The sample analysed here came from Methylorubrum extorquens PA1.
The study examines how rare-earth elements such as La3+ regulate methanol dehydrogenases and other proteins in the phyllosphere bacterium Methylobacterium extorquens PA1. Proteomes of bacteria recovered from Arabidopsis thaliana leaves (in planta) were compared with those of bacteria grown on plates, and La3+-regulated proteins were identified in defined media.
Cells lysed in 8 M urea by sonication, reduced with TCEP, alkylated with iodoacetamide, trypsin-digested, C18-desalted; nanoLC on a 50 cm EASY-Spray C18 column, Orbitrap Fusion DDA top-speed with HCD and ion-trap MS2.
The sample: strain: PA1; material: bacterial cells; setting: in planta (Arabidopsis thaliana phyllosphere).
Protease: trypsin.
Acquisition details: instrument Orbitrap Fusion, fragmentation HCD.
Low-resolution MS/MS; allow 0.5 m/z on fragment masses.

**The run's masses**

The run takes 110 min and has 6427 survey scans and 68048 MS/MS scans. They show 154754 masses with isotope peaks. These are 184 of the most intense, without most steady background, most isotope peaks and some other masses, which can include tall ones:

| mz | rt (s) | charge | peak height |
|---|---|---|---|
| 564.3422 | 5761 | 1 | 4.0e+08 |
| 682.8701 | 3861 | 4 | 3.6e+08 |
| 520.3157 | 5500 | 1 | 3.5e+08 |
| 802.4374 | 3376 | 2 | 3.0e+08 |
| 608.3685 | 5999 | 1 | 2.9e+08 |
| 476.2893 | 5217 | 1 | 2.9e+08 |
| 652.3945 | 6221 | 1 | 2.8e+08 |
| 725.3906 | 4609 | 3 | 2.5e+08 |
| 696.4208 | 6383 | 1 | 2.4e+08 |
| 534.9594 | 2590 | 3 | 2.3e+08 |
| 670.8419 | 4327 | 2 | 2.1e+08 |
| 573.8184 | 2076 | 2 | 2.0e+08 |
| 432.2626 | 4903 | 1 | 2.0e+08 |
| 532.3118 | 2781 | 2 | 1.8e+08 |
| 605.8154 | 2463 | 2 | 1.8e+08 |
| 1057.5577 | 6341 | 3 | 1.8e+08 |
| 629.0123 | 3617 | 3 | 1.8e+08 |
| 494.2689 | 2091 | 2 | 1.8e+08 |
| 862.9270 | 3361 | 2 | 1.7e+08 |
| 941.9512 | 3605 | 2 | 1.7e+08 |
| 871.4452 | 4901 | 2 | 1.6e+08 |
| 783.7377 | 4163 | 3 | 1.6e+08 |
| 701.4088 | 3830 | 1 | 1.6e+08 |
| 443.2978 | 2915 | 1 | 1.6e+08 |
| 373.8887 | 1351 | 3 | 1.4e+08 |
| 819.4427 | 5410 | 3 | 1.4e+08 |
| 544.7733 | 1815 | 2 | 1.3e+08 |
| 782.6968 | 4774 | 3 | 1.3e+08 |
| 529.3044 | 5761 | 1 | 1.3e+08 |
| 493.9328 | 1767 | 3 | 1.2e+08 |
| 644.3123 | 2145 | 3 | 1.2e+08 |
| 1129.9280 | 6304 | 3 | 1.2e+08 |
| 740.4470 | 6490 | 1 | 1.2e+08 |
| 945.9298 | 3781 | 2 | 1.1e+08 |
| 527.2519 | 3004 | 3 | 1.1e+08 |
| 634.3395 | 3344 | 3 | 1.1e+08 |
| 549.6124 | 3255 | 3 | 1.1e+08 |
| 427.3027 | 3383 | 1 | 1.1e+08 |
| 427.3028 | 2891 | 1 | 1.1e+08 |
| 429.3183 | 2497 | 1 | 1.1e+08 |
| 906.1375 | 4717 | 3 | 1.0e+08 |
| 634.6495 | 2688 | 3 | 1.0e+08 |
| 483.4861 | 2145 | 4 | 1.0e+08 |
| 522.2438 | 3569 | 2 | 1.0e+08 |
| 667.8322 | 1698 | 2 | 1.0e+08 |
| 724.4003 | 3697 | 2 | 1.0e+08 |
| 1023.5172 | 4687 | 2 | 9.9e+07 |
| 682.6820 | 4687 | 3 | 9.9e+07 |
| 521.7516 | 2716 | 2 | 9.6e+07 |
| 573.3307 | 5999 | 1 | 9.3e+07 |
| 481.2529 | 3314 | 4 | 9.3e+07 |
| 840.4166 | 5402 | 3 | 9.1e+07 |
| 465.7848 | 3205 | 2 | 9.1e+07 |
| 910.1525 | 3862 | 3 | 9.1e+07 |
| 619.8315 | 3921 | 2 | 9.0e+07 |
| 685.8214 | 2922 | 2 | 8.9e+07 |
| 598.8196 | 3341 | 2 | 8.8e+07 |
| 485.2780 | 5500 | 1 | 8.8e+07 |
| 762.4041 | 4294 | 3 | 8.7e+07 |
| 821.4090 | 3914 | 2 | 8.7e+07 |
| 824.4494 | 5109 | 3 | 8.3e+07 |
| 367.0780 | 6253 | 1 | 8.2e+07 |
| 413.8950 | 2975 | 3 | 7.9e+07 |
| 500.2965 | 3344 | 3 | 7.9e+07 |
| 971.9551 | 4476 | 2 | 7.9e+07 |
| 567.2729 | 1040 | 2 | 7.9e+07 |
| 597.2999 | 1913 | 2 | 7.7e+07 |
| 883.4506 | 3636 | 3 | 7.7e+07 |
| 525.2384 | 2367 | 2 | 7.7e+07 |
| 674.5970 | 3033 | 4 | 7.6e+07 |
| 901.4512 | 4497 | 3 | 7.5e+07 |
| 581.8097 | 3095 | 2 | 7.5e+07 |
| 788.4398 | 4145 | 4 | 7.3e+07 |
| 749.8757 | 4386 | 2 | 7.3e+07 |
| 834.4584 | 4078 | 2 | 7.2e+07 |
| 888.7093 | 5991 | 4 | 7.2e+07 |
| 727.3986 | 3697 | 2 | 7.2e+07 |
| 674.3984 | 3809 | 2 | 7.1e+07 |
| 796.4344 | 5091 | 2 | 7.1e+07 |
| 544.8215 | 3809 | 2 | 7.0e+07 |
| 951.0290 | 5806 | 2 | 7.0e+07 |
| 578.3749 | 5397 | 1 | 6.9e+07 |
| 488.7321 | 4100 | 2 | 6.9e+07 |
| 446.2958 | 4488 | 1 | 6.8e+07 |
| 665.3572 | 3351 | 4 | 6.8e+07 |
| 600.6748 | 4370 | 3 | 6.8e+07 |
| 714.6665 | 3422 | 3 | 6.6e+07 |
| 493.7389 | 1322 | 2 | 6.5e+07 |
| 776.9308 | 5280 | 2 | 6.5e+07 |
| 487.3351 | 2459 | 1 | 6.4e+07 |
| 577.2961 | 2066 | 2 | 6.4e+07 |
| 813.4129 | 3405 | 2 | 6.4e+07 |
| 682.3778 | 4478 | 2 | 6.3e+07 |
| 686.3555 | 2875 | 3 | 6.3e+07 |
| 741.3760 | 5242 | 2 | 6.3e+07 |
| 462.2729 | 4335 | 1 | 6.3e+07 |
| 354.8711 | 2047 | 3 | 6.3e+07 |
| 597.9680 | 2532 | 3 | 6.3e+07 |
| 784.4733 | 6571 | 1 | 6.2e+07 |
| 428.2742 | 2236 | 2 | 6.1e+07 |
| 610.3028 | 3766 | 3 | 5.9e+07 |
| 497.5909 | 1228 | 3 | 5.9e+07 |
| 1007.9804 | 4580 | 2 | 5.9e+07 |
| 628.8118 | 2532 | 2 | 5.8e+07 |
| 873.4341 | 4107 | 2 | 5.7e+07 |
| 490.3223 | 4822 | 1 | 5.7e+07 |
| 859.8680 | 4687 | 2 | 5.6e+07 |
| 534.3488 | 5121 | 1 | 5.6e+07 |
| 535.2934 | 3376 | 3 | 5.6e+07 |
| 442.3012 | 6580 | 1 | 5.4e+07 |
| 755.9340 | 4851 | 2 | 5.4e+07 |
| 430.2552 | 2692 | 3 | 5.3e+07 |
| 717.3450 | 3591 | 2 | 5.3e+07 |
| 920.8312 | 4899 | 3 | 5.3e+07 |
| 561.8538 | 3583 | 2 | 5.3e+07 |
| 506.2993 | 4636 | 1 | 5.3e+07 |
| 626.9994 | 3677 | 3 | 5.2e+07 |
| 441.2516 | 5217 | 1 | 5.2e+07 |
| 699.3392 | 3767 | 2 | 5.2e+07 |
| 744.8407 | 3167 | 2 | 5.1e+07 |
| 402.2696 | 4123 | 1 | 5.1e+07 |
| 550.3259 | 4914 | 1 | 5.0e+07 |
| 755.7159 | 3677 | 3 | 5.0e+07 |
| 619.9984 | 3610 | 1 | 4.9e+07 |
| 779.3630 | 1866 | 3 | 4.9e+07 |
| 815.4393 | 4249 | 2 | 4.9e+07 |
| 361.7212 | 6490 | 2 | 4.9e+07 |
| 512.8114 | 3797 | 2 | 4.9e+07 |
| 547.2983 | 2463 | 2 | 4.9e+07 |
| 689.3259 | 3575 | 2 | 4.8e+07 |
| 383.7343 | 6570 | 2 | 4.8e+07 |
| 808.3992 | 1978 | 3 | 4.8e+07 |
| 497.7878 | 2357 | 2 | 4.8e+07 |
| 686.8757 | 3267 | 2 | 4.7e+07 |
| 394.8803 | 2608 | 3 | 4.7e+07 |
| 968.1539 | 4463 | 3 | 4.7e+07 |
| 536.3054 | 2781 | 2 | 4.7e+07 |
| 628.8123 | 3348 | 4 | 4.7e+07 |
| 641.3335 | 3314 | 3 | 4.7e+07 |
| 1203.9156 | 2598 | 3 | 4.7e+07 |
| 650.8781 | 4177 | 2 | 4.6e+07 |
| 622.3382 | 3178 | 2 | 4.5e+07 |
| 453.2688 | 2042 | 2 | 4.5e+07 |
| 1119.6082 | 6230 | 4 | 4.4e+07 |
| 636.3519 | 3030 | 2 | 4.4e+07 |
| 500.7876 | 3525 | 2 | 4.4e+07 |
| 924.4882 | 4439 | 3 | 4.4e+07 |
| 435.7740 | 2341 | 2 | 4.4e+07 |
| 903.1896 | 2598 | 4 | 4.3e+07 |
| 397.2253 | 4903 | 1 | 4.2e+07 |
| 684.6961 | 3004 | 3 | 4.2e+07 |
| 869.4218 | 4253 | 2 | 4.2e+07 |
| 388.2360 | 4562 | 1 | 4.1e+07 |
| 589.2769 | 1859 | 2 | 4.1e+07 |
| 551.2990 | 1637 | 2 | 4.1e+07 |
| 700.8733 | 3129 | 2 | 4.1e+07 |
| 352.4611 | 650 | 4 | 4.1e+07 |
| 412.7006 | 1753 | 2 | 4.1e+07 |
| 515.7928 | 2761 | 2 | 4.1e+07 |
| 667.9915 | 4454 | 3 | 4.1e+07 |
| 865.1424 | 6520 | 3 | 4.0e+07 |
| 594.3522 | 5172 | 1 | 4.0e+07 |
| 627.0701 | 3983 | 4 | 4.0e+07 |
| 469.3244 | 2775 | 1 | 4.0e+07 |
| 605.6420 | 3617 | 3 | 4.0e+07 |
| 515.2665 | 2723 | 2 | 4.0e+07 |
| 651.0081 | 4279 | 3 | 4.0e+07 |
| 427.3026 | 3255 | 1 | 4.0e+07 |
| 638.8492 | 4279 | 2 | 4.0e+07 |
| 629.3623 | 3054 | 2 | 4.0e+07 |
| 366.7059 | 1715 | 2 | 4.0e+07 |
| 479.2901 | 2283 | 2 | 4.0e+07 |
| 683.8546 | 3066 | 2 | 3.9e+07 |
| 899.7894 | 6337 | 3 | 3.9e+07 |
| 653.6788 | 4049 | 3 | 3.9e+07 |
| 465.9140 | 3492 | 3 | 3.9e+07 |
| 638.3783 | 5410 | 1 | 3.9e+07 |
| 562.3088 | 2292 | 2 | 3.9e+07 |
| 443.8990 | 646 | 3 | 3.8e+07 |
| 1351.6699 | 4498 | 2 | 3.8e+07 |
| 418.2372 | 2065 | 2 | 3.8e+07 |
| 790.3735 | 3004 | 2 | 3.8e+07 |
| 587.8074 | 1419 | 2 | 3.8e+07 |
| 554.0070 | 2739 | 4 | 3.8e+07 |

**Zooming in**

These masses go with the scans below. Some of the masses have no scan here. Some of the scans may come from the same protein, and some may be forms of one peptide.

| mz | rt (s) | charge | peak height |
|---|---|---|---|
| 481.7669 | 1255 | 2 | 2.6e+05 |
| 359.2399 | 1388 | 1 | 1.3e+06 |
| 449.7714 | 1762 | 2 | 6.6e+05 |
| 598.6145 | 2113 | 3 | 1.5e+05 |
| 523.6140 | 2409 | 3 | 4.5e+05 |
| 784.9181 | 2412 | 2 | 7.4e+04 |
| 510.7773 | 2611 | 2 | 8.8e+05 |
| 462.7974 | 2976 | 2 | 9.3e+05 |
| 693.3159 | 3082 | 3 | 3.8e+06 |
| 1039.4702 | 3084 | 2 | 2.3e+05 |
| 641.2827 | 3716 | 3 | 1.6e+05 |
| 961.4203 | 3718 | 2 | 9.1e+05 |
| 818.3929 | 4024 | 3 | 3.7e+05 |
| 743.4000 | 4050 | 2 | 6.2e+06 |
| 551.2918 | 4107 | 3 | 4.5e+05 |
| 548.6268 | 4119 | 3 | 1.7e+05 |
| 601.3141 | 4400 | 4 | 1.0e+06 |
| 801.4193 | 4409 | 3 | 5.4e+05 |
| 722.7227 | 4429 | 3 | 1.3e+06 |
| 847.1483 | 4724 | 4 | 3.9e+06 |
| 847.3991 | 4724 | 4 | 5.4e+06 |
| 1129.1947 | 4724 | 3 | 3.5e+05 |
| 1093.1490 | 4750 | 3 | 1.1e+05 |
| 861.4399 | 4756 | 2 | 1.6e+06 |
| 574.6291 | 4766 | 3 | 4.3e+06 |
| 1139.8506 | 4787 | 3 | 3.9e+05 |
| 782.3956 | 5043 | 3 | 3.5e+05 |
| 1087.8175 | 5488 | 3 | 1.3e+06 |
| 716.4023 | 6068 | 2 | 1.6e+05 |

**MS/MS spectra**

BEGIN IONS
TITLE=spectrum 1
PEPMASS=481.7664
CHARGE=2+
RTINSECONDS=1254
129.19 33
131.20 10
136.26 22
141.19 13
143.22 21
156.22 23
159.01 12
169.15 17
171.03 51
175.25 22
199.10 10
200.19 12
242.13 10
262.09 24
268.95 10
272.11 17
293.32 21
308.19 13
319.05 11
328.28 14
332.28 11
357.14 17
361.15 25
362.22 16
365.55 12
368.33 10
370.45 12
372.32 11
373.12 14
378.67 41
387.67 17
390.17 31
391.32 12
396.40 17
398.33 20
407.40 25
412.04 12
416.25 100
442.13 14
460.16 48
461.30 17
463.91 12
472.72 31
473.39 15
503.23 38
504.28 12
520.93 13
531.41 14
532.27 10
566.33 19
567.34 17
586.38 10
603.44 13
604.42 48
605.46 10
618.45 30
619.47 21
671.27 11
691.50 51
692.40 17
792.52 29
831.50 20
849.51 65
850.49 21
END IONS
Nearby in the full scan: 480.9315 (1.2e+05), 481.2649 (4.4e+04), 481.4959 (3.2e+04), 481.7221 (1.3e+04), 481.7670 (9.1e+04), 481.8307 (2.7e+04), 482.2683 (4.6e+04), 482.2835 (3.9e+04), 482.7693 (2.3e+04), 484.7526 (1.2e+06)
Possible identities:
1) IGTSTLQSR, 99%
Protein: Molybdenum cofactor biosynthesis protein B (moaB, A0AAX3WHF0, Methylorubrum extorquens)
Matched peaks: y8 849.51, b2 171.03, y6 691.50, y5 604.42, b5 460.16, y4 503.23, parent-H2O 2+ 472.72, y3 390.17, y7 792.52, y2 262.09, y1 175.25, y8 isotope 850.49, a2 143.22, b5 isotope 461.30, b3 272.11, y6 isotope 692.40, y4 isotope 504.28, y5 isotope 605.46

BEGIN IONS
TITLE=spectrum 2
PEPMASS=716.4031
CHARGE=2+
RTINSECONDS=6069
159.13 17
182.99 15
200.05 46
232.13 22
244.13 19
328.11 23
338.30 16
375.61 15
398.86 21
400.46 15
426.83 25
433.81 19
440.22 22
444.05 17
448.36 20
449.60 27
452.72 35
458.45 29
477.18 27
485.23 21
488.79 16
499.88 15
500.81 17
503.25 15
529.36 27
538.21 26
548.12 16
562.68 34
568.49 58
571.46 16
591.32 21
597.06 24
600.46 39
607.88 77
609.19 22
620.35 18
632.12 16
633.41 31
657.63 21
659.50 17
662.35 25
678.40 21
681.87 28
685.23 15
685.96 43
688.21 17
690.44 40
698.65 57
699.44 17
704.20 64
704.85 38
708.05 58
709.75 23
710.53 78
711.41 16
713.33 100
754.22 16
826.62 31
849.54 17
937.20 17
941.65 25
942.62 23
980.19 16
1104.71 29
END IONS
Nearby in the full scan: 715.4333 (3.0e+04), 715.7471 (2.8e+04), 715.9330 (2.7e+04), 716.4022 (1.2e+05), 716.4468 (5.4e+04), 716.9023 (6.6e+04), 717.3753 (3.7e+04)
Possible identities:
1) AQQYDLLAALLGR, 99%
Protein: Cytoplasmic chaperone TorD (TK0001_6074, A0A2N9AZ90, Methylorubrum extorquens)
Matched peaks: b2 200.05, y6 600.46, y8 826.62, y4 458.45, y10 1104.71, y5 529.36, y9 941.65, b3 328.11, y2 232.13

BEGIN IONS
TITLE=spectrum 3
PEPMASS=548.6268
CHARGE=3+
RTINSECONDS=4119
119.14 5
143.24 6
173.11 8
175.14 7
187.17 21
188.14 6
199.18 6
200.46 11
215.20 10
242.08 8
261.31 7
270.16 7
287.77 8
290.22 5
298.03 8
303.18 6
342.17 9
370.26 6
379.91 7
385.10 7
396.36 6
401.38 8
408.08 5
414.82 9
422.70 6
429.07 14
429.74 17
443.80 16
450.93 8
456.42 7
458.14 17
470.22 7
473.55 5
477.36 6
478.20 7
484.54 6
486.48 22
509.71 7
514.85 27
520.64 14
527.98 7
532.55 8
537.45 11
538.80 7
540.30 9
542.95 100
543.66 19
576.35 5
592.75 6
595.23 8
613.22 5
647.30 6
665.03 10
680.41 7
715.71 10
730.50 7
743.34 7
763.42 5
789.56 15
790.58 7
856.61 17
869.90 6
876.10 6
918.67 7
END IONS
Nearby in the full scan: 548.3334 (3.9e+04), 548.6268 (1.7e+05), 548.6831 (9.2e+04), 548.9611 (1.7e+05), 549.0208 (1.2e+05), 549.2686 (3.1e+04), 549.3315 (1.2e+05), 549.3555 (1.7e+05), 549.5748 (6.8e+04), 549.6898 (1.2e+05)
Possible identities:
1) DVTPEAIEPLFEKR, 99%
Protein: Molybdenum cofactor biosynthesis protein B (moaB, A0AAX3WHF0, Methylorubrum extorquens)
Matched peaks: parent-H2O 3+ 542.95, a2 187.17, y11 3+ 443.80, y6 789.56, y12 2+ 715.71, b2 215.20, y11 2+ 665.03, b6-H2O 595.23, y6 isotope 790.58, y1 175.14, y7 918.67, y2 303.18, b6 613.22

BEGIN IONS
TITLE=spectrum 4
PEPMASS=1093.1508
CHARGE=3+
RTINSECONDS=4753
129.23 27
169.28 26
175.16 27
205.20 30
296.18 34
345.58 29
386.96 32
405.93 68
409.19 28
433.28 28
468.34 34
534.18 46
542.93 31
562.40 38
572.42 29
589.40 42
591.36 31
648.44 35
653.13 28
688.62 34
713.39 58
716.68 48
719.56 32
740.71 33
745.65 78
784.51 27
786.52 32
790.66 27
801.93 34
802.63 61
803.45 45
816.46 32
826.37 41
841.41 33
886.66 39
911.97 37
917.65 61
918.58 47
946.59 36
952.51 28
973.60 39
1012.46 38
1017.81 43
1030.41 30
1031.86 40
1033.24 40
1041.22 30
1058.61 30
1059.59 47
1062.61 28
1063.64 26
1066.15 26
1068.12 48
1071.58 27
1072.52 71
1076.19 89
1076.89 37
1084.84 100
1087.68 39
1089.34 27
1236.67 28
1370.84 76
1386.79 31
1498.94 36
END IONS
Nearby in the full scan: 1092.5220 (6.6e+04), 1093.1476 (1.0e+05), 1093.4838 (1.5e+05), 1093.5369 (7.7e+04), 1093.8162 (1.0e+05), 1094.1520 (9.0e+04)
Possible identities:
1) SGPPSQASEAGNDLGGDFGDLAGM[+15.9949]LDGPGGGASGSR, 90%
Protein: DUF937 domain-containing protein (TK0001_1414, A0A2N9AKY9, Methylorubrum extorquens)
Matched peaks: y9 745.65, y10 802.63, y11 917.65, y8 648.44, b9 841.41, y7 591.36, y12 1030.41, b11-NH3 952.51, y10-H2O 784.51, y24-H2O 2+ 1089.34, y1 175.16

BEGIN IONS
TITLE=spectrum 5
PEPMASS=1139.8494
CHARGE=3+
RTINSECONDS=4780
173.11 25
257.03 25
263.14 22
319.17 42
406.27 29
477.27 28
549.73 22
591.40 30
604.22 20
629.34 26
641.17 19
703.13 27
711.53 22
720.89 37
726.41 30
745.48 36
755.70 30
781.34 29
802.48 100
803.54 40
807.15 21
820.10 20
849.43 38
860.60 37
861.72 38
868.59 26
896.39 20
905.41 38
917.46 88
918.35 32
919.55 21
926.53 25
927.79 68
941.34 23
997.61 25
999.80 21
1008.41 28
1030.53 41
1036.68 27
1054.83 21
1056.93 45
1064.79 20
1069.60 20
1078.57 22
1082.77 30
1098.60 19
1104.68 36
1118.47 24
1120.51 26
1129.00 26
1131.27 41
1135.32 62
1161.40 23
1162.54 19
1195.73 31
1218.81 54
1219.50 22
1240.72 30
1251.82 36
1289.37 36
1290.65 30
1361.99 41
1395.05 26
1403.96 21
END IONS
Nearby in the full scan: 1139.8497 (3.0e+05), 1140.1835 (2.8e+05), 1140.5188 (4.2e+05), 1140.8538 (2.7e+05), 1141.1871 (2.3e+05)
Compared with scan 4, this peptide measures about 140.10 Da heavier. Shared peaks include scan 4's y7, y9, y10, y11 and y12.
Possible identities:
1) RSGPPSQASEAGNDLGGDFGDLAGMLDGPGGGASGSR, 90%
Protein: DUF937 domain-containing protein (TK0001_1414, A0A2N9AKY9, Methylorubrum extorquens)
Matched peaks: y10 802.48, y11 917.46, y14 1218.81, y3 319.17, y12 1030.53, y10 isotope 803.54, y19 2+ 861.72, y15 1289.37, y9 745.48, y11 isotope 918.35, y7 591.40, b8 781.34, y4 406.27, b21 2+ 1008.41, y5 477.27, b9 868.59, b24 2+ 1129.00, b10 997.61, y13 1161.40, y13 isotope 1162.54

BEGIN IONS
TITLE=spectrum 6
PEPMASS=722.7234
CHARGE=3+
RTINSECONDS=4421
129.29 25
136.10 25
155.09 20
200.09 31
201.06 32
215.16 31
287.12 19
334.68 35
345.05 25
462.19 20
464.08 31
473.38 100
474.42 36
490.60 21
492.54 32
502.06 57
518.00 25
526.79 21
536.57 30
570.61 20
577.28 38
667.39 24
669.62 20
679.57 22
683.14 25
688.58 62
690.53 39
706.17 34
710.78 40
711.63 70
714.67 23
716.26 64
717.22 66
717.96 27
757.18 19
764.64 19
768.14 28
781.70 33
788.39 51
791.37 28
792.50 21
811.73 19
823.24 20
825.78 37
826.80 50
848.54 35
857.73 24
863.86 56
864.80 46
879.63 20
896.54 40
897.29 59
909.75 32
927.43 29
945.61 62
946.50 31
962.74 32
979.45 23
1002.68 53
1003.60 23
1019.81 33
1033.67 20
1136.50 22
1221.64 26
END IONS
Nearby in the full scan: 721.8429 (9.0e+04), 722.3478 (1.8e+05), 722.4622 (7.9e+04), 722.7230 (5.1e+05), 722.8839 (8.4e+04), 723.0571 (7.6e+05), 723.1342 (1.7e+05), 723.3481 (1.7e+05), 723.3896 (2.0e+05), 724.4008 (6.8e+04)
Possible identities:
1) EIAPNRLADALGPGTLDSLSR, 99%
Protein: DUF937 domain-containing protein (TK0001_1414, A0A2N9AKY9, Methylorubrum extorquens)
Matched peaks: y9 2+ 473.38, y9 945.61, b14 2+ 688.58, y10 2+ 502.06, y10 1002.68, b18 2+ 896.54, y6 690.53, y5 577.28, y8 848.54, y19 2+ 962.74, y9 isotope 946.50, a2 215.16, y18 2+ 927.43, y7 791.37, b12 1221.64, y10 isotope 1003.60, b14-H2O 2+ 679.57, y4 462.19, b10-H2O 1033.67

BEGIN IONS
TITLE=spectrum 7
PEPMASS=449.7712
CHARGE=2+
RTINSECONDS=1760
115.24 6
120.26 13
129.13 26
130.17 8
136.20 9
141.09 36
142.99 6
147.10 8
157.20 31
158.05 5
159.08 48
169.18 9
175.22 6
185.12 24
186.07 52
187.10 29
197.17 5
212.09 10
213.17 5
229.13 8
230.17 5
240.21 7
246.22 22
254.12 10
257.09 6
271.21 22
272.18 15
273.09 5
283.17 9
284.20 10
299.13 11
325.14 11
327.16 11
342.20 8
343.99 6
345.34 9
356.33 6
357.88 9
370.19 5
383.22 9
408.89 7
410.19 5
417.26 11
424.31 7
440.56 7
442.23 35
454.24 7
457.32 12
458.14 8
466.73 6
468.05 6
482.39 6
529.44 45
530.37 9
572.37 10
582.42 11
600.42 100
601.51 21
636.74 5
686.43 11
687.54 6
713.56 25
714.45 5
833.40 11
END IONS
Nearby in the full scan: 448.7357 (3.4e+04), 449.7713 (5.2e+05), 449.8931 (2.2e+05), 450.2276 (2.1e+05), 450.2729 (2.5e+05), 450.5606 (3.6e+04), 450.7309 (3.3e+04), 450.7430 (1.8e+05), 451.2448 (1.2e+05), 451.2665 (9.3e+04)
Possible identities:
1) GGALASPVVK, 99%
Protein: DUF937 domain-containing protein (TK0001_1414, A0A2N9AKY9, Methylorubrum extorquens)
Matched peaks: y6 600.42, b3 186.07, y5 529.44, y4 442.23, y1-H2O 129.13, y7 713.56, y2 246.22, a4 271.21, y6 isotope 601.51, b6 457.32, b4 299.13, y6-H2O 582.42, y5 isotope 530.37, y3 345.34, y1 147.10, y2-NH3 229.13, y4-H2O 424.31, b2 115.24, b5 370.19, y7 isotope 714.45

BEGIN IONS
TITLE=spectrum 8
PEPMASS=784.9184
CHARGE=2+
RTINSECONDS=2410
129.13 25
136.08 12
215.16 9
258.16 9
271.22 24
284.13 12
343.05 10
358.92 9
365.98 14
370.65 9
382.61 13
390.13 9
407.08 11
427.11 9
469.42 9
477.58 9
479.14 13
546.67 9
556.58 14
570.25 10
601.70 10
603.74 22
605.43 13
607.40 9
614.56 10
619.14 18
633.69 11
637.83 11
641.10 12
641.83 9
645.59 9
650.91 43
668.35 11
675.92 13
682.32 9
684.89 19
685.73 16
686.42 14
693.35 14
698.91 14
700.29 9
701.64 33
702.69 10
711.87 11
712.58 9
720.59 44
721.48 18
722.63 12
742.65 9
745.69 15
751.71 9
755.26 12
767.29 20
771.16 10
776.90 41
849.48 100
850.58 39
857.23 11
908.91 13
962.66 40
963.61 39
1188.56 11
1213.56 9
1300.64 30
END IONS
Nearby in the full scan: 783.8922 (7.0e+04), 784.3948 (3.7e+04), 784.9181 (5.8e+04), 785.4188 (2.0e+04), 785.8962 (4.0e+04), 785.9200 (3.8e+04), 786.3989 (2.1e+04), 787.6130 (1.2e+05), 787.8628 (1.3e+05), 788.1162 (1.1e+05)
Possible identities:
1) ISYDKIGTSTLQSR, 90%
Protein: Molybdenum cofactor biosynthesis protein B (moaB, A0AAX3WHF0, Methylorubrum extorquens)
Matched peaks: y8 849.48, b6 720.59, parent-NH3 2+ 776.90, y9 962.66, y8 isotope 850.58, b6 isotope 721.48, b4 479.14, imm(Y) 136.08, y3 390.13, b5 607.40

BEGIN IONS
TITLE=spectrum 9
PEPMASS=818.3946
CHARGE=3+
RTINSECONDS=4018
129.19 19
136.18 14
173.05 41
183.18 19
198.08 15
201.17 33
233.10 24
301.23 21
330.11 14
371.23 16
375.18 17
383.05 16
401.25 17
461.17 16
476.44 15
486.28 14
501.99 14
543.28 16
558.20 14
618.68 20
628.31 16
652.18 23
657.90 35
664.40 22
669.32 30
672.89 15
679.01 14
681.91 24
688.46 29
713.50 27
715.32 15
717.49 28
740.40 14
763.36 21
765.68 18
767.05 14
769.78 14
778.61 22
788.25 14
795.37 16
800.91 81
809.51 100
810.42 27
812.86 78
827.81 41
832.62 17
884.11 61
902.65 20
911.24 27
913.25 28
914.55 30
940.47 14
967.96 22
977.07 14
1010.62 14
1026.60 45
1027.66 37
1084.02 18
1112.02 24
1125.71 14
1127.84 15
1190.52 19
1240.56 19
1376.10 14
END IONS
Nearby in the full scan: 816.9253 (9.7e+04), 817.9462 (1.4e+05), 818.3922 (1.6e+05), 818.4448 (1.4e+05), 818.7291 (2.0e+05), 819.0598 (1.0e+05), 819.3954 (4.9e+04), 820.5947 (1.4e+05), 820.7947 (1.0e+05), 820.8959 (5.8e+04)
Possible identities:
1) EAEATNALIDGGADVITC[+57.0215]HVDGPK, 99%
Protein: BMP family ABC transporter substrate-binding protein (BK022_27095, A0A1S1NPH9, Methylorubrum extorquens)
Matched peaks: y17 2+ 884.11, y9 1026.60, a2 173.05, y16 2+ 827.81, y9 isotope 1027.66, b2 201.17, b7-H2O 669.32, y8 or b9 913.25, y14 2+ 713.50, y6 652.18, y3 301.23, y11 1240.56, b4 401.25, b4-H2O 383.05, y7-NH3 795.37, b3 330.11, b5 501.99, y10 1125.71, b20-H2O 2+ or b10-H2O 1010.62

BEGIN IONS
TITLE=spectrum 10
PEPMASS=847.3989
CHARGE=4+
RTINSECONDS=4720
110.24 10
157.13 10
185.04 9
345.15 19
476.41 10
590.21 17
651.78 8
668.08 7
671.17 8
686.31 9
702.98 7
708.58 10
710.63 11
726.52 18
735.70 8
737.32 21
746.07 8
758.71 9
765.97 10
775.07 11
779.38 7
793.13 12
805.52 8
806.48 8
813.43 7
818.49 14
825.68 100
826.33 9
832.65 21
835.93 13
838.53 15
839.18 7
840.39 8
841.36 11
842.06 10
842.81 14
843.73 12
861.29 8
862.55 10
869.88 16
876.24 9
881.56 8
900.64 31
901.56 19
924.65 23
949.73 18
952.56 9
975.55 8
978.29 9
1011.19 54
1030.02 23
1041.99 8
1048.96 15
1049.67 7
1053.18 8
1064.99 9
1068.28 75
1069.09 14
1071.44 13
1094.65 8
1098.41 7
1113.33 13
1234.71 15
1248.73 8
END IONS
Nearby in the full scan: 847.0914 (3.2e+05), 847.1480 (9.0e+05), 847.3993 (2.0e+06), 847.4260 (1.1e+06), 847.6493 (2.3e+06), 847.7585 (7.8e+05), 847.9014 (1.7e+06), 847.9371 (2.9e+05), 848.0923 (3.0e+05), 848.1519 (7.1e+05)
Possible identities:
1) SPGGGPYAGLDREPDDGSGAASHGLDGLIQSFER as its M+1 isotope, 98%
Protein: DUF937 domain-containing protein (TK0001_1414, A0A2N9AKY9, Methylorubrum extorquens)
Matched peaks: y32 3+ 1068.28, y29 3+ 1011.19, y26 3+ 900.64, y30 3+ 1030.02, b24 3+ 737.32, b28 3+ 869.88, y11 1234.71, y31 3+ 1048.96, parent-H2O 4+ 842.81, b33 3+ 1071.44, b16 2+ 793.13, y21 3+ 710.63, a2 or y1-H2O 157.13, imm(H) 110.24, y12 2+ 686.31, b2 185.04, y21 2+ 1064.99, y25 3+ 881.56, b10-NH3 840.39, y23 3+ 805.52, b15 2+ 735.70, y6 779.38

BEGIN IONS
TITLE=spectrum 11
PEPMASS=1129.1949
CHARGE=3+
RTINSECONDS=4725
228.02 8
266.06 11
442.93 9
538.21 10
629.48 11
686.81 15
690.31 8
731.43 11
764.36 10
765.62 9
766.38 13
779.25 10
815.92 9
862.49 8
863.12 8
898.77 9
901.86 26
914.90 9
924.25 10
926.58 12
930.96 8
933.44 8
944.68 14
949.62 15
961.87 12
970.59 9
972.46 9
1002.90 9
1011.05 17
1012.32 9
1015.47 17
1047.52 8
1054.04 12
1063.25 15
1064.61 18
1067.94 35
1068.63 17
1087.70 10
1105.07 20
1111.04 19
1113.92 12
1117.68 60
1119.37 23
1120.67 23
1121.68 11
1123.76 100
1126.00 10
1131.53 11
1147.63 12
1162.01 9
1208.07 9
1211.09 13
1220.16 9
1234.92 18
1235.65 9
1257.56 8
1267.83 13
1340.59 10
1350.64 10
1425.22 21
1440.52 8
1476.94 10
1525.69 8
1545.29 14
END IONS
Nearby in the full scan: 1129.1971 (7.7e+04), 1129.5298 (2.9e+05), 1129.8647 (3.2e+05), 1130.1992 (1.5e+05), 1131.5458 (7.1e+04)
Possible identities:
1) SPGGGPYAGLDREPDDGSGAASHGLDGLIQSFER, 90%
Protein: DUF937 domain-containing protein (TK0001_1414, A0A2N9AKY9, Methylorubrum extorquens)
Matched peaks: y32 3+ or b23-H2O 2+ 1067.94, b24 2+ 1105.07, y9 1064.61, y11 1234.92, y29 3+ 1011.05, y8 949.62, b13 2+ 629.48, y4 538.21, y6 779.25, b11 972.46, b25 2+ 1162.01, y23 2+ 1208.07, y14 2+ 765.62, y9-NH3 1047.52, b13 1257.56

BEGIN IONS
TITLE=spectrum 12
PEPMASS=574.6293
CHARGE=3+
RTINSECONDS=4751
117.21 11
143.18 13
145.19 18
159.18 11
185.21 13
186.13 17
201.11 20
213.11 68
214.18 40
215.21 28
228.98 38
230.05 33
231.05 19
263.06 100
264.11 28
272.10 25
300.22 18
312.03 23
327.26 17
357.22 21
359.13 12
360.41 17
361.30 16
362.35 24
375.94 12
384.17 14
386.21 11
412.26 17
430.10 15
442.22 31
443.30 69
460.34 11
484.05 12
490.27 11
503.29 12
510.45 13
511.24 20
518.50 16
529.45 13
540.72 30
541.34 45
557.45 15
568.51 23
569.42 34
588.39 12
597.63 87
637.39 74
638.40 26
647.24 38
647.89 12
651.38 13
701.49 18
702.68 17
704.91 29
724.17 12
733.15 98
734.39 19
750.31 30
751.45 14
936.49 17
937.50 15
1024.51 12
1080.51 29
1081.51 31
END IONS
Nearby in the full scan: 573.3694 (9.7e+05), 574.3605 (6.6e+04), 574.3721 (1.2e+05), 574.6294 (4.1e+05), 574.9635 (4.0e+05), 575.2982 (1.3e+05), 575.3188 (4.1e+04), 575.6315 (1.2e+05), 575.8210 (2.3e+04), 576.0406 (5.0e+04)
Possible identities:
1) SGLGDVIGSWIGHGPNR, 99%
Protein: DUF937 domain-containing protein (TK0001_1414, A0A2N9AKY9, Methylorubrum extorquens)
Matched peaks: y14 2+ 733.15, y11 2+ 597.63, y6 637.39, y4 443.30, y12 2+ 647.24, y10 2+ 540.72, y7 750.31, y10 1080.51, y6 isotope 638.40, y2-NH3 272.10, b6-H2O 511.24, b2 or y2 2+ 145.19, b5-H2O 412.26, y8 936.49, b5 430.10, y7 isotope 751.45, b6 529.45, y7 2+ 375.94, y3 386.21, a2 117.21, imm(W) 159.18

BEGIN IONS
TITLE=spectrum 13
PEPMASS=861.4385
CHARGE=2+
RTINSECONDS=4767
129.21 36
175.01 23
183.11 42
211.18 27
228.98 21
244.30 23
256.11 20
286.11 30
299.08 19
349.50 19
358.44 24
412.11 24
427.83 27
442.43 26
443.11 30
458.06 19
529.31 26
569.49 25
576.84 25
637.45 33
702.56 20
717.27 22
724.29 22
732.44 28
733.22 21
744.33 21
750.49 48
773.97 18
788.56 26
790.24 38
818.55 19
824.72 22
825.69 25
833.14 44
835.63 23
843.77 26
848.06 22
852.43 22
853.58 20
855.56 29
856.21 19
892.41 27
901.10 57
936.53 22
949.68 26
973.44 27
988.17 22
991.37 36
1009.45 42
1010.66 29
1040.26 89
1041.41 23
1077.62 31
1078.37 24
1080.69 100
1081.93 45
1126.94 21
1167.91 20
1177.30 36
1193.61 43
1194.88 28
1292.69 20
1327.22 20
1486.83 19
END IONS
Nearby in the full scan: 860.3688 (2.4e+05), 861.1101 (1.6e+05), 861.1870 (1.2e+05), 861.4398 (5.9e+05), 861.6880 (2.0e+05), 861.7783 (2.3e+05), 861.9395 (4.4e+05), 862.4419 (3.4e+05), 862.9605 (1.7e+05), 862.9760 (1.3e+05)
Same neutral mass as scan 12, at another charge and at about the same time. Shared peaks include that scan's b6, y4, y6, y7, y8 and y10.
Possible identities:
1) SGLGDVIGSWIGHGPNR, 99%
Protein: DUF937 domain-containing protein (TK0001_1414, A0A2N9AKY9, Methylorubrum extorquens)
Matched peaks: y10 1080.69, y7 750.49, y11 1193.61, y6 637.45, y4 443.11, y7-H2O 732.44, b6 529.31, b5-H2O 412.11, y1 175.01, parent-H2O 2+ 852.43, y8 936.53, y12 1292.69

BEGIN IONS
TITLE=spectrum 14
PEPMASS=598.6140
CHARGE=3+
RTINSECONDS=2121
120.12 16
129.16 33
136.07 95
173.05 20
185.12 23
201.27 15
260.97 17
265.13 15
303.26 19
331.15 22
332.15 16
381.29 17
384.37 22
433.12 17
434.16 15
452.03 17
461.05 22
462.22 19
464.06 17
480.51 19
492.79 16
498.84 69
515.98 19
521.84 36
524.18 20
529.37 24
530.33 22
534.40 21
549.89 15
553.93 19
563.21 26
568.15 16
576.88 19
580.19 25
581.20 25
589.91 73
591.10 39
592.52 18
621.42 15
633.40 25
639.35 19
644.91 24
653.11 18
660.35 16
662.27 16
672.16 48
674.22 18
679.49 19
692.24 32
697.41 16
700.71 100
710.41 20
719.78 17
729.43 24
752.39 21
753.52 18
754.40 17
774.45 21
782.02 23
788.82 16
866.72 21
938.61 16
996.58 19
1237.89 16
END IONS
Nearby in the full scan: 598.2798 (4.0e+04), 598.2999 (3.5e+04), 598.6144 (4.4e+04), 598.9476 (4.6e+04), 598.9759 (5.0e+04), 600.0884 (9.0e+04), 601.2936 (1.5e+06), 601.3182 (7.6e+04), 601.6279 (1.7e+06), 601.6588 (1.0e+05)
Possible identities:
1) DDYGYNQAHAQGAAALK as its M+1 isotope, 99%
Protein: BMP family ABC transporter substrate-binding protein (BK022_27095, A0A1S1NPH9, Methylorubrum extorquens)
Matched peaks: y14 2+ 700.71, imm(Y) 136.07, y13 2+ 672.16, y15 3+ 521.84, y1-H2O 129.16, y8 729.43, y15 2+ 782.02, y3 331.15, parent-H2O 3+ 592.52, b8 2+ 464.06, b4-H2O 433.12, b10 2+ 568.15

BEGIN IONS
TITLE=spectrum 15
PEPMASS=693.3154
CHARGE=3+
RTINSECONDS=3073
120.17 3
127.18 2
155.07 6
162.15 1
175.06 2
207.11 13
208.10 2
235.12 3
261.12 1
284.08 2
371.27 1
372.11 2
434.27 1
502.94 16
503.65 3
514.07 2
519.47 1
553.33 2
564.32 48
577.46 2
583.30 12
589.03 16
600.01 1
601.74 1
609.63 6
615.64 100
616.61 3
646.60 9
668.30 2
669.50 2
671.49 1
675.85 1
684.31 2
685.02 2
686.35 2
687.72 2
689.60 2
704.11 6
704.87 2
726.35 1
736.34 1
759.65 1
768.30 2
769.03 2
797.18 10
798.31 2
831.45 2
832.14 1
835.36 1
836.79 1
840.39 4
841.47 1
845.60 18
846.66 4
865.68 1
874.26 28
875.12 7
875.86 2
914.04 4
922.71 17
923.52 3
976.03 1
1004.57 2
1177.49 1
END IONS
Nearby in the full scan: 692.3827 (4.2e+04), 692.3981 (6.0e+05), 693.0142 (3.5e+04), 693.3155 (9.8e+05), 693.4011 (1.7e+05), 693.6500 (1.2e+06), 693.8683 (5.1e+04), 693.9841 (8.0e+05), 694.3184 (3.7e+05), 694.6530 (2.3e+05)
Possible identities:
1) SFPGPGEDDGDLGGFNQGRR, 99%
Protein: DUF937 domain-containing protein (TK0001_1414, A0A2N9AKY9, Methylorubrum extorquens)
Matched peaks: y18 3+ 615.64, y16 3+ 564.32, y16 2+ 845.60, y18 2+ 922.71, y11 2+ 589.03, y9 2+ 502.94, a2 207.11, y17 3+ 583.30, y15 2+ 797.18, y12 2+ 646.60, y13 2+ 704.11, b2 235.12, imm(F) 120.17, y1 175.06, y14 2+ 768.30

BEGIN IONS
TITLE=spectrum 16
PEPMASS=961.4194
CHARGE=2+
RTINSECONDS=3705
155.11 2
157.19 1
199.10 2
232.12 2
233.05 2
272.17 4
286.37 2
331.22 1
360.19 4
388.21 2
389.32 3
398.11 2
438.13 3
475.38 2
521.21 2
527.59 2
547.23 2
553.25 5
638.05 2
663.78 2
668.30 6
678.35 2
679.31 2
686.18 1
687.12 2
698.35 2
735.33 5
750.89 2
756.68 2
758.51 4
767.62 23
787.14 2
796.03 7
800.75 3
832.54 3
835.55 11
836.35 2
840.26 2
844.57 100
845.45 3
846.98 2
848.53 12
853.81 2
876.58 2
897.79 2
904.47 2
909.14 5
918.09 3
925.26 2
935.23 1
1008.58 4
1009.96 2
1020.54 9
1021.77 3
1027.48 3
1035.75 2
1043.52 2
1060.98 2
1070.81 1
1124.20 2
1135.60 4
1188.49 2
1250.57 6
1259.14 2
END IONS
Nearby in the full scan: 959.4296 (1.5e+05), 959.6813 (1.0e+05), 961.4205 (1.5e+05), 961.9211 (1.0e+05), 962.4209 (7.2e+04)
Possible identities:
1) SFPGPGEDDGDLGGFNQGR, 99%
Protein: DUF937 domain-containing protein (TK0001_1414, A0A2N9AKY9, Methylorubrum extorquens)
Matched peaks: y17 2+ 844.57, y15 2+ 767.62, y8 848.53, y17-H2O 2+ 835.55, y10 1020.54, y16 2+ 796.03, y12 1250.57, y7 735.33, y15-H2O 2+ 758.51, y11 1135.60, y3 360.19, y18 2+ 918.09, b4 389.32, y6 678.35

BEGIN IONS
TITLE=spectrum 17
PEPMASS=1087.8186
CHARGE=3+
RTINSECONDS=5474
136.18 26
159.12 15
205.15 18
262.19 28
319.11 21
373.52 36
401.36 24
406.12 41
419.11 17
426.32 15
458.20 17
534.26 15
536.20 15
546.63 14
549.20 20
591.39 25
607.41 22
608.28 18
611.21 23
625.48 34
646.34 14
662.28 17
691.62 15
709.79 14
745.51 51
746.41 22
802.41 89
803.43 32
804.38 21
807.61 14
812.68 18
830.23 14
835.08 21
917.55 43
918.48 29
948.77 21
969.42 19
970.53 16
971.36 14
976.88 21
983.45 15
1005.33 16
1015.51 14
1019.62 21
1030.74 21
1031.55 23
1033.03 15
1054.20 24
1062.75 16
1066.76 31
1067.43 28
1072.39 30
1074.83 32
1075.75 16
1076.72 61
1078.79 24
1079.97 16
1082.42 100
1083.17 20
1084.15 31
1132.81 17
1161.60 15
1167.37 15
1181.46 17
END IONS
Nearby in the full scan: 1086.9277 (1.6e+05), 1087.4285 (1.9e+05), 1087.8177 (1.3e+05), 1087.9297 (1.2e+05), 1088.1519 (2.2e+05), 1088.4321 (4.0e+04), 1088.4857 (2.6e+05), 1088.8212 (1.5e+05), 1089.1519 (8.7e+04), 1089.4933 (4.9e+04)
Compared with scan 4, the neutral mass is about 16.00 Da lighter. Shared peaks include that scan's y7, y9, y10, y11 and y12.
Possible identities:
1) SGPPSQASEAGNDLGGDFGDLAGMLDGPGGGASGSR, 90%
Protein: DUF937 domain-containing protein (TK0001_1414, A0A2N9AKY9, Methylorubrum extorquens)
Matched peaks: y10 802.41, y9 745.51, y11 917.55, y4 406.12, y9 2+ 373.52, b7 625.48, y10 isotope 803.43, y11 isotope 918.48, y2 262.19, y7 591.39, y9 isotope 746.41, b7-H2O 607.41, y3 319.11, y12 1030.74, b11 969.42, b5 426.32, y13 1161.60, y6 534.26

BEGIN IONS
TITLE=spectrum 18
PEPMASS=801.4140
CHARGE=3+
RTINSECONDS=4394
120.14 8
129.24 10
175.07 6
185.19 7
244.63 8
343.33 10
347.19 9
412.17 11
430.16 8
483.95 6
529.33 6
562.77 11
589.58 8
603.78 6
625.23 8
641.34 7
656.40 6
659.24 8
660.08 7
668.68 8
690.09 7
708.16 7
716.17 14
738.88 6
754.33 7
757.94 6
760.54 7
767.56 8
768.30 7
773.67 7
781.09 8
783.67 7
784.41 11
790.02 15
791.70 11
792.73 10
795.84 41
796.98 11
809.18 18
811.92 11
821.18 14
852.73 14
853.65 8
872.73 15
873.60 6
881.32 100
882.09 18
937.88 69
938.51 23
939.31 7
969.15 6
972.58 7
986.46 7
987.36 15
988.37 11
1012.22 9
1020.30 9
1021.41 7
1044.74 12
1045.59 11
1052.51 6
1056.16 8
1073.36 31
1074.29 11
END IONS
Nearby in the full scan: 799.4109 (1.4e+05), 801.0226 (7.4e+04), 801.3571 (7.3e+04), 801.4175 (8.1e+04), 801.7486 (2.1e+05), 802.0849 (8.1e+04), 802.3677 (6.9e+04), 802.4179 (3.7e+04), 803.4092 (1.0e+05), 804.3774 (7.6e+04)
Compared with scan 12, the neutral mass is about 680.35 Da heavier. Recurring here: that scan's b5 and b6. Moved by the same mass, divided by the ion's charge: that scan's y7 2+ to 716.17 (y13 2+ here), y10 2+ to 881.32 (y16 2+ here), y11 2+ to 937.88 (y17 2+ here), y12 2+ to 987.36 (y18 2+ here), y14 2+ to 1073.36 (y20 2+ here).
Possible identities:
1) SGLGDVIGSWIGHGPNREIAPNR, 99%
Protein: DUF937 domain-containing protein (TK0001_1414, A0A2N9AKY9, Methylorubrum extorquens)
Matched peaks: y16 2+ 881.32, y17 2+ 937.88, parent-H2O 3+ 795.84, y20 2+ 1073.36, y14 2+ 809.18, y18 2+ 987.36, y13 2+ 716.17, y15 2+ or b17 2+ 852.73, y19 2+ 1044.74, b5-H2O 412.17, b5 430.16, b14 2+ 668.68, b9-H2O 768.30, b10 972.58, b6 529.33, y1 175.07

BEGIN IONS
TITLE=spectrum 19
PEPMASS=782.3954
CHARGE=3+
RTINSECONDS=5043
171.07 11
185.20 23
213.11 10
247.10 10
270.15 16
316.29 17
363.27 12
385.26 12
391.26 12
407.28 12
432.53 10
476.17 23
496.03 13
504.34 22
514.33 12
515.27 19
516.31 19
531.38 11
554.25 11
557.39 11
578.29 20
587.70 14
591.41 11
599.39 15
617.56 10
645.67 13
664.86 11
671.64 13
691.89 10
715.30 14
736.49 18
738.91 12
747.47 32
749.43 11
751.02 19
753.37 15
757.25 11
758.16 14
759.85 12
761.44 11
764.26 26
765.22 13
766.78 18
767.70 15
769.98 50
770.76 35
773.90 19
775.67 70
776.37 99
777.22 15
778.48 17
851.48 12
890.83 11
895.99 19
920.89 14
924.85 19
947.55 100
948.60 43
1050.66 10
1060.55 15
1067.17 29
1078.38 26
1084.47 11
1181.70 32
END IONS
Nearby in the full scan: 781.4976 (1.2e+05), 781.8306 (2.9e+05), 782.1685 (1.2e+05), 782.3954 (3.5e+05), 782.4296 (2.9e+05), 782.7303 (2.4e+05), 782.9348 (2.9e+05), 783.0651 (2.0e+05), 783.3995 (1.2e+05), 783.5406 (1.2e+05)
Possible identities:
1) LVGLDGFSEVFPHQLSGGMAQR, 99%
Protein: ABC transporter related (Mchl_1327, B7KR06, Methylorubrum extorquens)
Matched peaks: y9 947.55, parent-H2O 3+ 776.37, y14-H2O 2+ 769.98, y9 isotope 948.60, y11 1181.70, y20 2+ 1067.17, b14 2+ 764.26, a2 185.20, y17 2+ 924.85, y16 2+ 895.99, b3 270.15, b18 2+ 920.89, y12 2+ 664.86, y11 2+ 591.41, y10 1084.47, b2 213.11

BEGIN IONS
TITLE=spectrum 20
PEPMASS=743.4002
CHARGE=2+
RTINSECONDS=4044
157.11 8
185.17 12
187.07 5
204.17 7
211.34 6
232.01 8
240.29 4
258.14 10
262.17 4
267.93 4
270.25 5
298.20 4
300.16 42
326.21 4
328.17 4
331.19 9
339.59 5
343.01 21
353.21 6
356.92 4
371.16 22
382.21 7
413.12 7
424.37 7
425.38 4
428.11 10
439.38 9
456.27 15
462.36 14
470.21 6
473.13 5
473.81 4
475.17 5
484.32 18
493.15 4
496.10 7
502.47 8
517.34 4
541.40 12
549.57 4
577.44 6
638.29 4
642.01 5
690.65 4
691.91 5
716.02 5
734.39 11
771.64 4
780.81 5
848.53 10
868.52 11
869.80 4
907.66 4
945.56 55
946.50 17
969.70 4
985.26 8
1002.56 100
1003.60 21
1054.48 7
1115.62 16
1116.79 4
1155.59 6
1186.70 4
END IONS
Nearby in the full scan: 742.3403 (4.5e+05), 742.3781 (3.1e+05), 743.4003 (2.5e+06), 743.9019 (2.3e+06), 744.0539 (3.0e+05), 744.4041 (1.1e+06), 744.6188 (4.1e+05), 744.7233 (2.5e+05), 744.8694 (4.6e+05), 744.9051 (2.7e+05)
Relative to scan 6, the neutral mass is about 680.36 Da lighter. Shared peaks include scan 6's y4, y5, y8, y9 and y10. Shifted by that mass: scan 6's b12 to 541.40 (b6 here).
Possible identities:
1) LADALGPGTLDSLSR, 99%
Protein: DUF937 domain-containing protein (TK0001_1414, A0A2N9AKY9, Methylorubrum extorquens)
Matched peaks: y10 1002.56, y9 945.56, b3 300.16, b4 371.16, y10 isotope 1003.60, b5 484.32, y9 isotope 946.50, y11 1115.62, a5 456.27, y4 462.36, b6 541.40, b2 185.17, parent-H2O 2+ 734.39, y8 848.53, y1-H2O or a2 157.11, y5 577.44, b4-H2O 353.21, y11 isotope 1116.79, b7 638.29, y12 1186.70, y2 262.17

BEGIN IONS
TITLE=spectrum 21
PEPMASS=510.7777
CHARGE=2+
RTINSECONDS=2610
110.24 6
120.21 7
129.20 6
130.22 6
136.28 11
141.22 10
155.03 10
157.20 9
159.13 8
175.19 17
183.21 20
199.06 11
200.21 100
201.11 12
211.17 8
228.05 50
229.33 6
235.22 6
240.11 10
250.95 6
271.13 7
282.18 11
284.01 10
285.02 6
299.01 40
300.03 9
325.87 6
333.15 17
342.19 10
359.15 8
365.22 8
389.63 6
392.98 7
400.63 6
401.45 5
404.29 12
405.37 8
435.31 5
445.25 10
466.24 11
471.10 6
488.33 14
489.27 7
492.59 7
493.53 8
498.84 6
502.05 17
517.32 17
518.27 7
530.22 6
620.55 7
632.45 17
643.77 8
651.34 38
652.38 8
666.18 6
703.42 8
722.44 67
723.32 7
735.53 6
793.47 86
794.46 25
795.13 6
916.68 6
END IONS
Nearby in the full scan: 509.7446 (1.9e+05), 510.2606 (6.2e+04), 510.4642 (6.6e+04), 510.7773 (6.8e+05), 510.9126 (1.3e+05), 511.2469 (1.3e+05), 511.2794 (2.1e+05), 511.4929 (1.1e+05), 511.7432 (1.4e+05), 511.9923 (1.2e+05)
Possible identities:
1) NLAAYEAIR, 99%
Protein: TenA family protein (KEC54_25610, A0AAX3WE40, Methylorubrum extorquens)
Matched peaks: a2 200.21, y7 793.47, y6 722.44, b2 228.05, y5 651.34, y7 isotope 794.46, y1 175.19, parent-H2O 2+ 502.05, y4 488.33, b3-NH3 282.18, y3-NH3 or a4 342.19, y1-H2O 157.20, b2-NH3 211.17, y5 isotope 652.38, y3 359.15, y6 isotope 723.32

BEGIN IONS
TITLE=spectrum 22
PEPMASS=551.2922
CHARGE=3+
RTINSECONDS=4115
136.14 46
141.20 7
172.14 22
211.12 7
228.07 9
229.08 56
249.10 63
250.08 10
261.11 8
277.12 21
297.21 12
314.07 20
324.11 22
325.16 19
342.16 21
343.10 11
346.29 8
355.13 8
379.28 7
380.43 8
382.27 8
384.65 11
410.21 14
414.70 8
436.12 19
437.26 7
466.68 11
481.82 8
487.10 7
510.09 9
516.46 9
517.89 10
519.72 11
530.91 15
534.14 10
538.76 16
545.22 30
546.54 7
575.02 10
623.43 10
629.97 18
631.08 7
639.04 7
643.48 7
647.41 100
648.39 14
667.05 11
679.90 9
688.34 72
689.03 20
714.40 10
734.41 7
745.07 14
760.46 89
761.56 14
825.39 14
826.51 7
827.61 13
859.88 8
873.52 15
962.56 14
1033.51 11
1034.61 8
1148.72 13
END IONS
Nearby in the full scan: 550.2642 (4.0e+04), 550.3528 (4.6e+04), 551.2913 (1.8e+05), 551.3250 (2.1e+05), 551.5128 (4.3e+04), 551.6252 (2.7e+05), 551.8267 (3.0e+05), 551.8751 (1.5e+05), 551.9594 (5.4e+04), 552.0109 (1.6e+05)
Possible identities:
1) YIVQDAHYLIGFGR, 99%
Protein: TenA family protein (KEC54_25610, A0AAX3WE40, Methylorubrum extorquens)
Matched peaks: y12 2+ 688.34, a2 249.10, imm(Y) 136.14, b2 277.12, y4 436.12, y11-H2O 2+ 629.97, y7 825.39, y13 2+ 745.07, y8 962.56, y10 1148.72, y9 1033.51, y10 2+ 575.02, b7 2+ 414.70, y8 2+ 481.82, y9 isotope 1034.61, y3 379.28, y7 isotope 826.51, y11 2+ 639.04, y4 isotope 437.26

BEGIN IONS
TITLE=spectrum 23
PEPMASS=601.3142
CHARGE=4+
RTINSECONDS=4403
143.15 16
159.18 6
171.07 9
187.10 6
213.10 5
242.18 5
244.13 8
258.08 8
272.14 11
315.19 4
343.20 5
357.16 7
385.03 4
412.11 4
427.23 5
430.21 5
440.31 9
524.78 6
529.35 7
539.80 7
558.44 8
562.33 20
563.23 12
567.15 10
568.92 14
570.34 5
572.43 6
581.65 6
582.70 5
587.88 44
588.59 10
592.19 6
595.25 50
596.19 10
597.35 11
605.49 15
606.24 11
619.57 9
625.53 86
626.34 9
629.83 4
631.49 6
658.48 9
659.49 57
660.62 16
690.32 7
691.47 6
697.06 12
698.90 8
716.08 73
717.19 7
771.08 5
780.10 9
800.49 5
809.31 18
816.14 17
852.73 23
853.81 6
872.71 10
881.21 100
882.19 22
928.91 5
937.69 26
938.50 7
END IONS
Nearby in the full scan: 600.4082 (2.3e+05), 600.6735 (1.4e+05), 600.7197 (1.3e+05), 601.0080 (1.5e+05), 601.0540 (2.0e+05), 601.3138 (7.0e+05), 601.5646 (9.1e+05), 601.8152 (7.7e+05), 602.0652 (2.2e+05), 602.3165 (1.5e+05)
Same neutral mass as scan 18, at another charge and at about the same time. The peaks in common include scan 18's b5, b6, y13 2+, y14 2+, y16 2+ and y17 2+.
Possible identities:
1) SGLGDVIGSWIGHGPNREIAPNR, 99%
Protein: DUF937 domain-containing protein (TK0001_1414, A0A2N9AKY9, Methylorubrum extorquens)
Matched peaks: y16 2+ 881.21, y17 3+ 625.53, y13 2+ 716.08, y12 2+ 659.49, y16 3+ 587.88, y17 2+ 937.69, y15 2+ or b17 2+ 852.73, y10 2+ 562.33, y14 2+ 809.31, y15 3+ or b17 3+ 568.92, y19 3+ 697.06, y2-NH3 272.14, y4-NH3 or y12 3+ 440.31, y18 3+ 658.48, b3 258.08, b6 529.35, imm(W) 159.18, b5 430.21, y5 570.34, b4 315.19, b5-H2O 412.11

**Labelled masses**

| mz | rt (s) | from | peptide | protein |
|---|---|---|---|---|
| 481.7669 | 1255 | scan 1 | IGTSTLQSR | moaB |
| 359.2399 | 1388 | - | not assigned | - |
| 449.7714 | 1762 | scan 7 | GGALASPVVK | DUF937 domain-containing protein (A0A2N9AKY9) |
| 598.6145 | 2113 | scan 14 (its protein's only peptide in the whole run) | DDYGYNQAHAQGAAALK as its M+1 isotope | BMP family ABC transporter substrate-binding protein (A0A1S1NPH9) (rests on one peptide) |
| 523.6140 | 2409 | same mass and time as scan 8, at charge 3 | ISYDKIGTSTLQSR | moaB |
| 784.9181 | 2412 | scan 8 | ISYDKIGTSTLQSR | moaB |
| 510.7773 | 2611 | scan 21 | NLAAYEAIR | TenA family protein (A0AAX3WE40) |
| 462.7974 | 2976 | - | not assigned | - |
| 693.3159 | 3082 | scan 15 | SFPGPGEDDGDLGGFNQGRR | DUF937 domain-containing protein (A0A2N9AKY9) |
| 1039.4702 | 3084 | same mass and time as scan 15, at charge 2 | SFPGPGEDDGDLGGFNQGRR | DUF937 domain-containing protein (A0A2N9AKY9) |
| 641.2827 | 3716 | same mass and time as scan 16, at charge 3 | SFPGPGEDDGDLGGFNQGR | DUF937 domain-containing protein (A0A2N9AKY9) |
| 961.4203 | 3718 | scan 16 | SFPGPGEDDGDLGGFNQGR | DUF937 domain-containing protein (A0A2N9AKY9) |
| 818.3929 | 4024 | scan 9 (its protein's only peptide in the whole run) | EAEATNALIDGGADVITC[+57.0215]HVDGPK | BMP family ABC transporter substrate-binding protein (A0A1S1NPH9) (rests on one peptide) |
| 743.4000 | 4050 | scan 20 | LADALGPGTLDSLSR | DUF937 domain-containing protein (A0A2N9AKY9) |
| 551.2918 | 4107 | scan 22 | YIVQDAHYLIGFGR | TenA family protein (A0AAX3WE40) |
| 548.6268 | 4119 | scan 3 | DVTPEAIEPLFEKR | moaB |
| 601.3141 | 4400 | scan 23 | SGLGDVIGSWIGHGPNREIAPNR | DUF937 domain-containing protein (A0A2N9AKY9) |
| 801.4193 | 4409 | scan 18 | SGLGDVIGSWIGHGPNREIAPNR | DUF937 domain-containing protein (A0A2N9AKY9) |
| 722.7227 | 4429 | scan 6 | EIAPNRLADALGPGTLDSLSR | DUF937 domain-containing protein (A0A2N9AKY9) |
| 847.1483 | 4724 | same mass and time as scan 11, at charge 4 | SPGGGPYAGLDREPDDGSGAASHGLDGLIQSFER | DUF937 domain-containing protein (A0A2N9AKY9) |
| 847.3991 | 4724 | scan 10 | SPGGGPYAGLDREPDDGSGAASHGLDGLIQSFER as its M+1 isotope | DUF937 domain-containing protein (A0A2N9AKY9) |
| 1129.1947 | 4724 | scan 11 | SPGGGPYAGLDREPDDGSGAASHGLDGLIQSFER | DUF937 domain-containing protein (A0A2N9AKY9) |
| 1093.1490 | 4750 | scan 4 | SGPPSQASEAGNDLGGDFGDLAGM[+15.9949]LDGPGGGASGSR | DUF937 domain-containing protein (A0A2N9AKY9) |
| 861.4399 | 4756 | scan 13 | SGLGDVIGSWIGHGPNR | DUF937 domain-containing protein (A0A2N9AKY9) |
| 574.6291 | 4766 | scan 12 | SGLGDVIGSWIGHGPNR | DUF937 domain-containing protein (A0A2N9AKY9) |
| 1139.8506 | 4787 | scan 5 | RSGPPSQASEAGNDLGGDFGDLAGMLDGPGGGASGSR | DUF937 domain-containing protein (A0A2N9AKY9) |
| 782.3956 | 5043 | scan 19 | LVGLDGFSEVFPHQLSGGMAQR | ABC transporter related (B7KR06) |
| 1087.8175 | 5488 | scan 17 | SGPPSQASEAGNDLGGDFGDLAGMLDGPGGGASGSR | DUF937 domain-containing protein (A0A2N9AKY9) |
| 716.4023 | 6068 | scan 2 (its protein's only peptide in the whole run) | AQQYDLLAALLGR | Cytoplasmic chaperone TorD (A0A2N9AZ90) (rests on one peptide) |

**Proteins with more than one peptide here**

- Scans 1, 3 and 8: 3 peptides of Molybdenum cofactor biosynthesis protein B (moaB, A0AAX3WHF0, Methylorubrum extorquens). These scans cover residues 87-100 and 111-124 of its 185 residues.
- Scans 4, 5, 6, 7, 10, 11, 12, 13, 15, 16, 17, 18, 20 and 23: 10 peptides of DUF937 domain-containing protein (TK0001_1414, A0A2N9AKY9, Methylorubrum extorquens). These scans cover residues 21-30 and 59-186 of its 225 residues.
- Scans 9 and 14: 2 peptides of BMP family ABC transporter substrate-binding protein (BK022_27095, A0A1S1NPH9, Methylorubrum extorquens). These scans cover residues 45-61 and 207-230 of its 368 residues.
- Scans 21 and 22: 2 peptides of TenA family protein (KEC54_25610, A0AAX3WE40, Methylorubrum extorquens). These scans cover residues 18-26 and 47-60 of its 227 residues.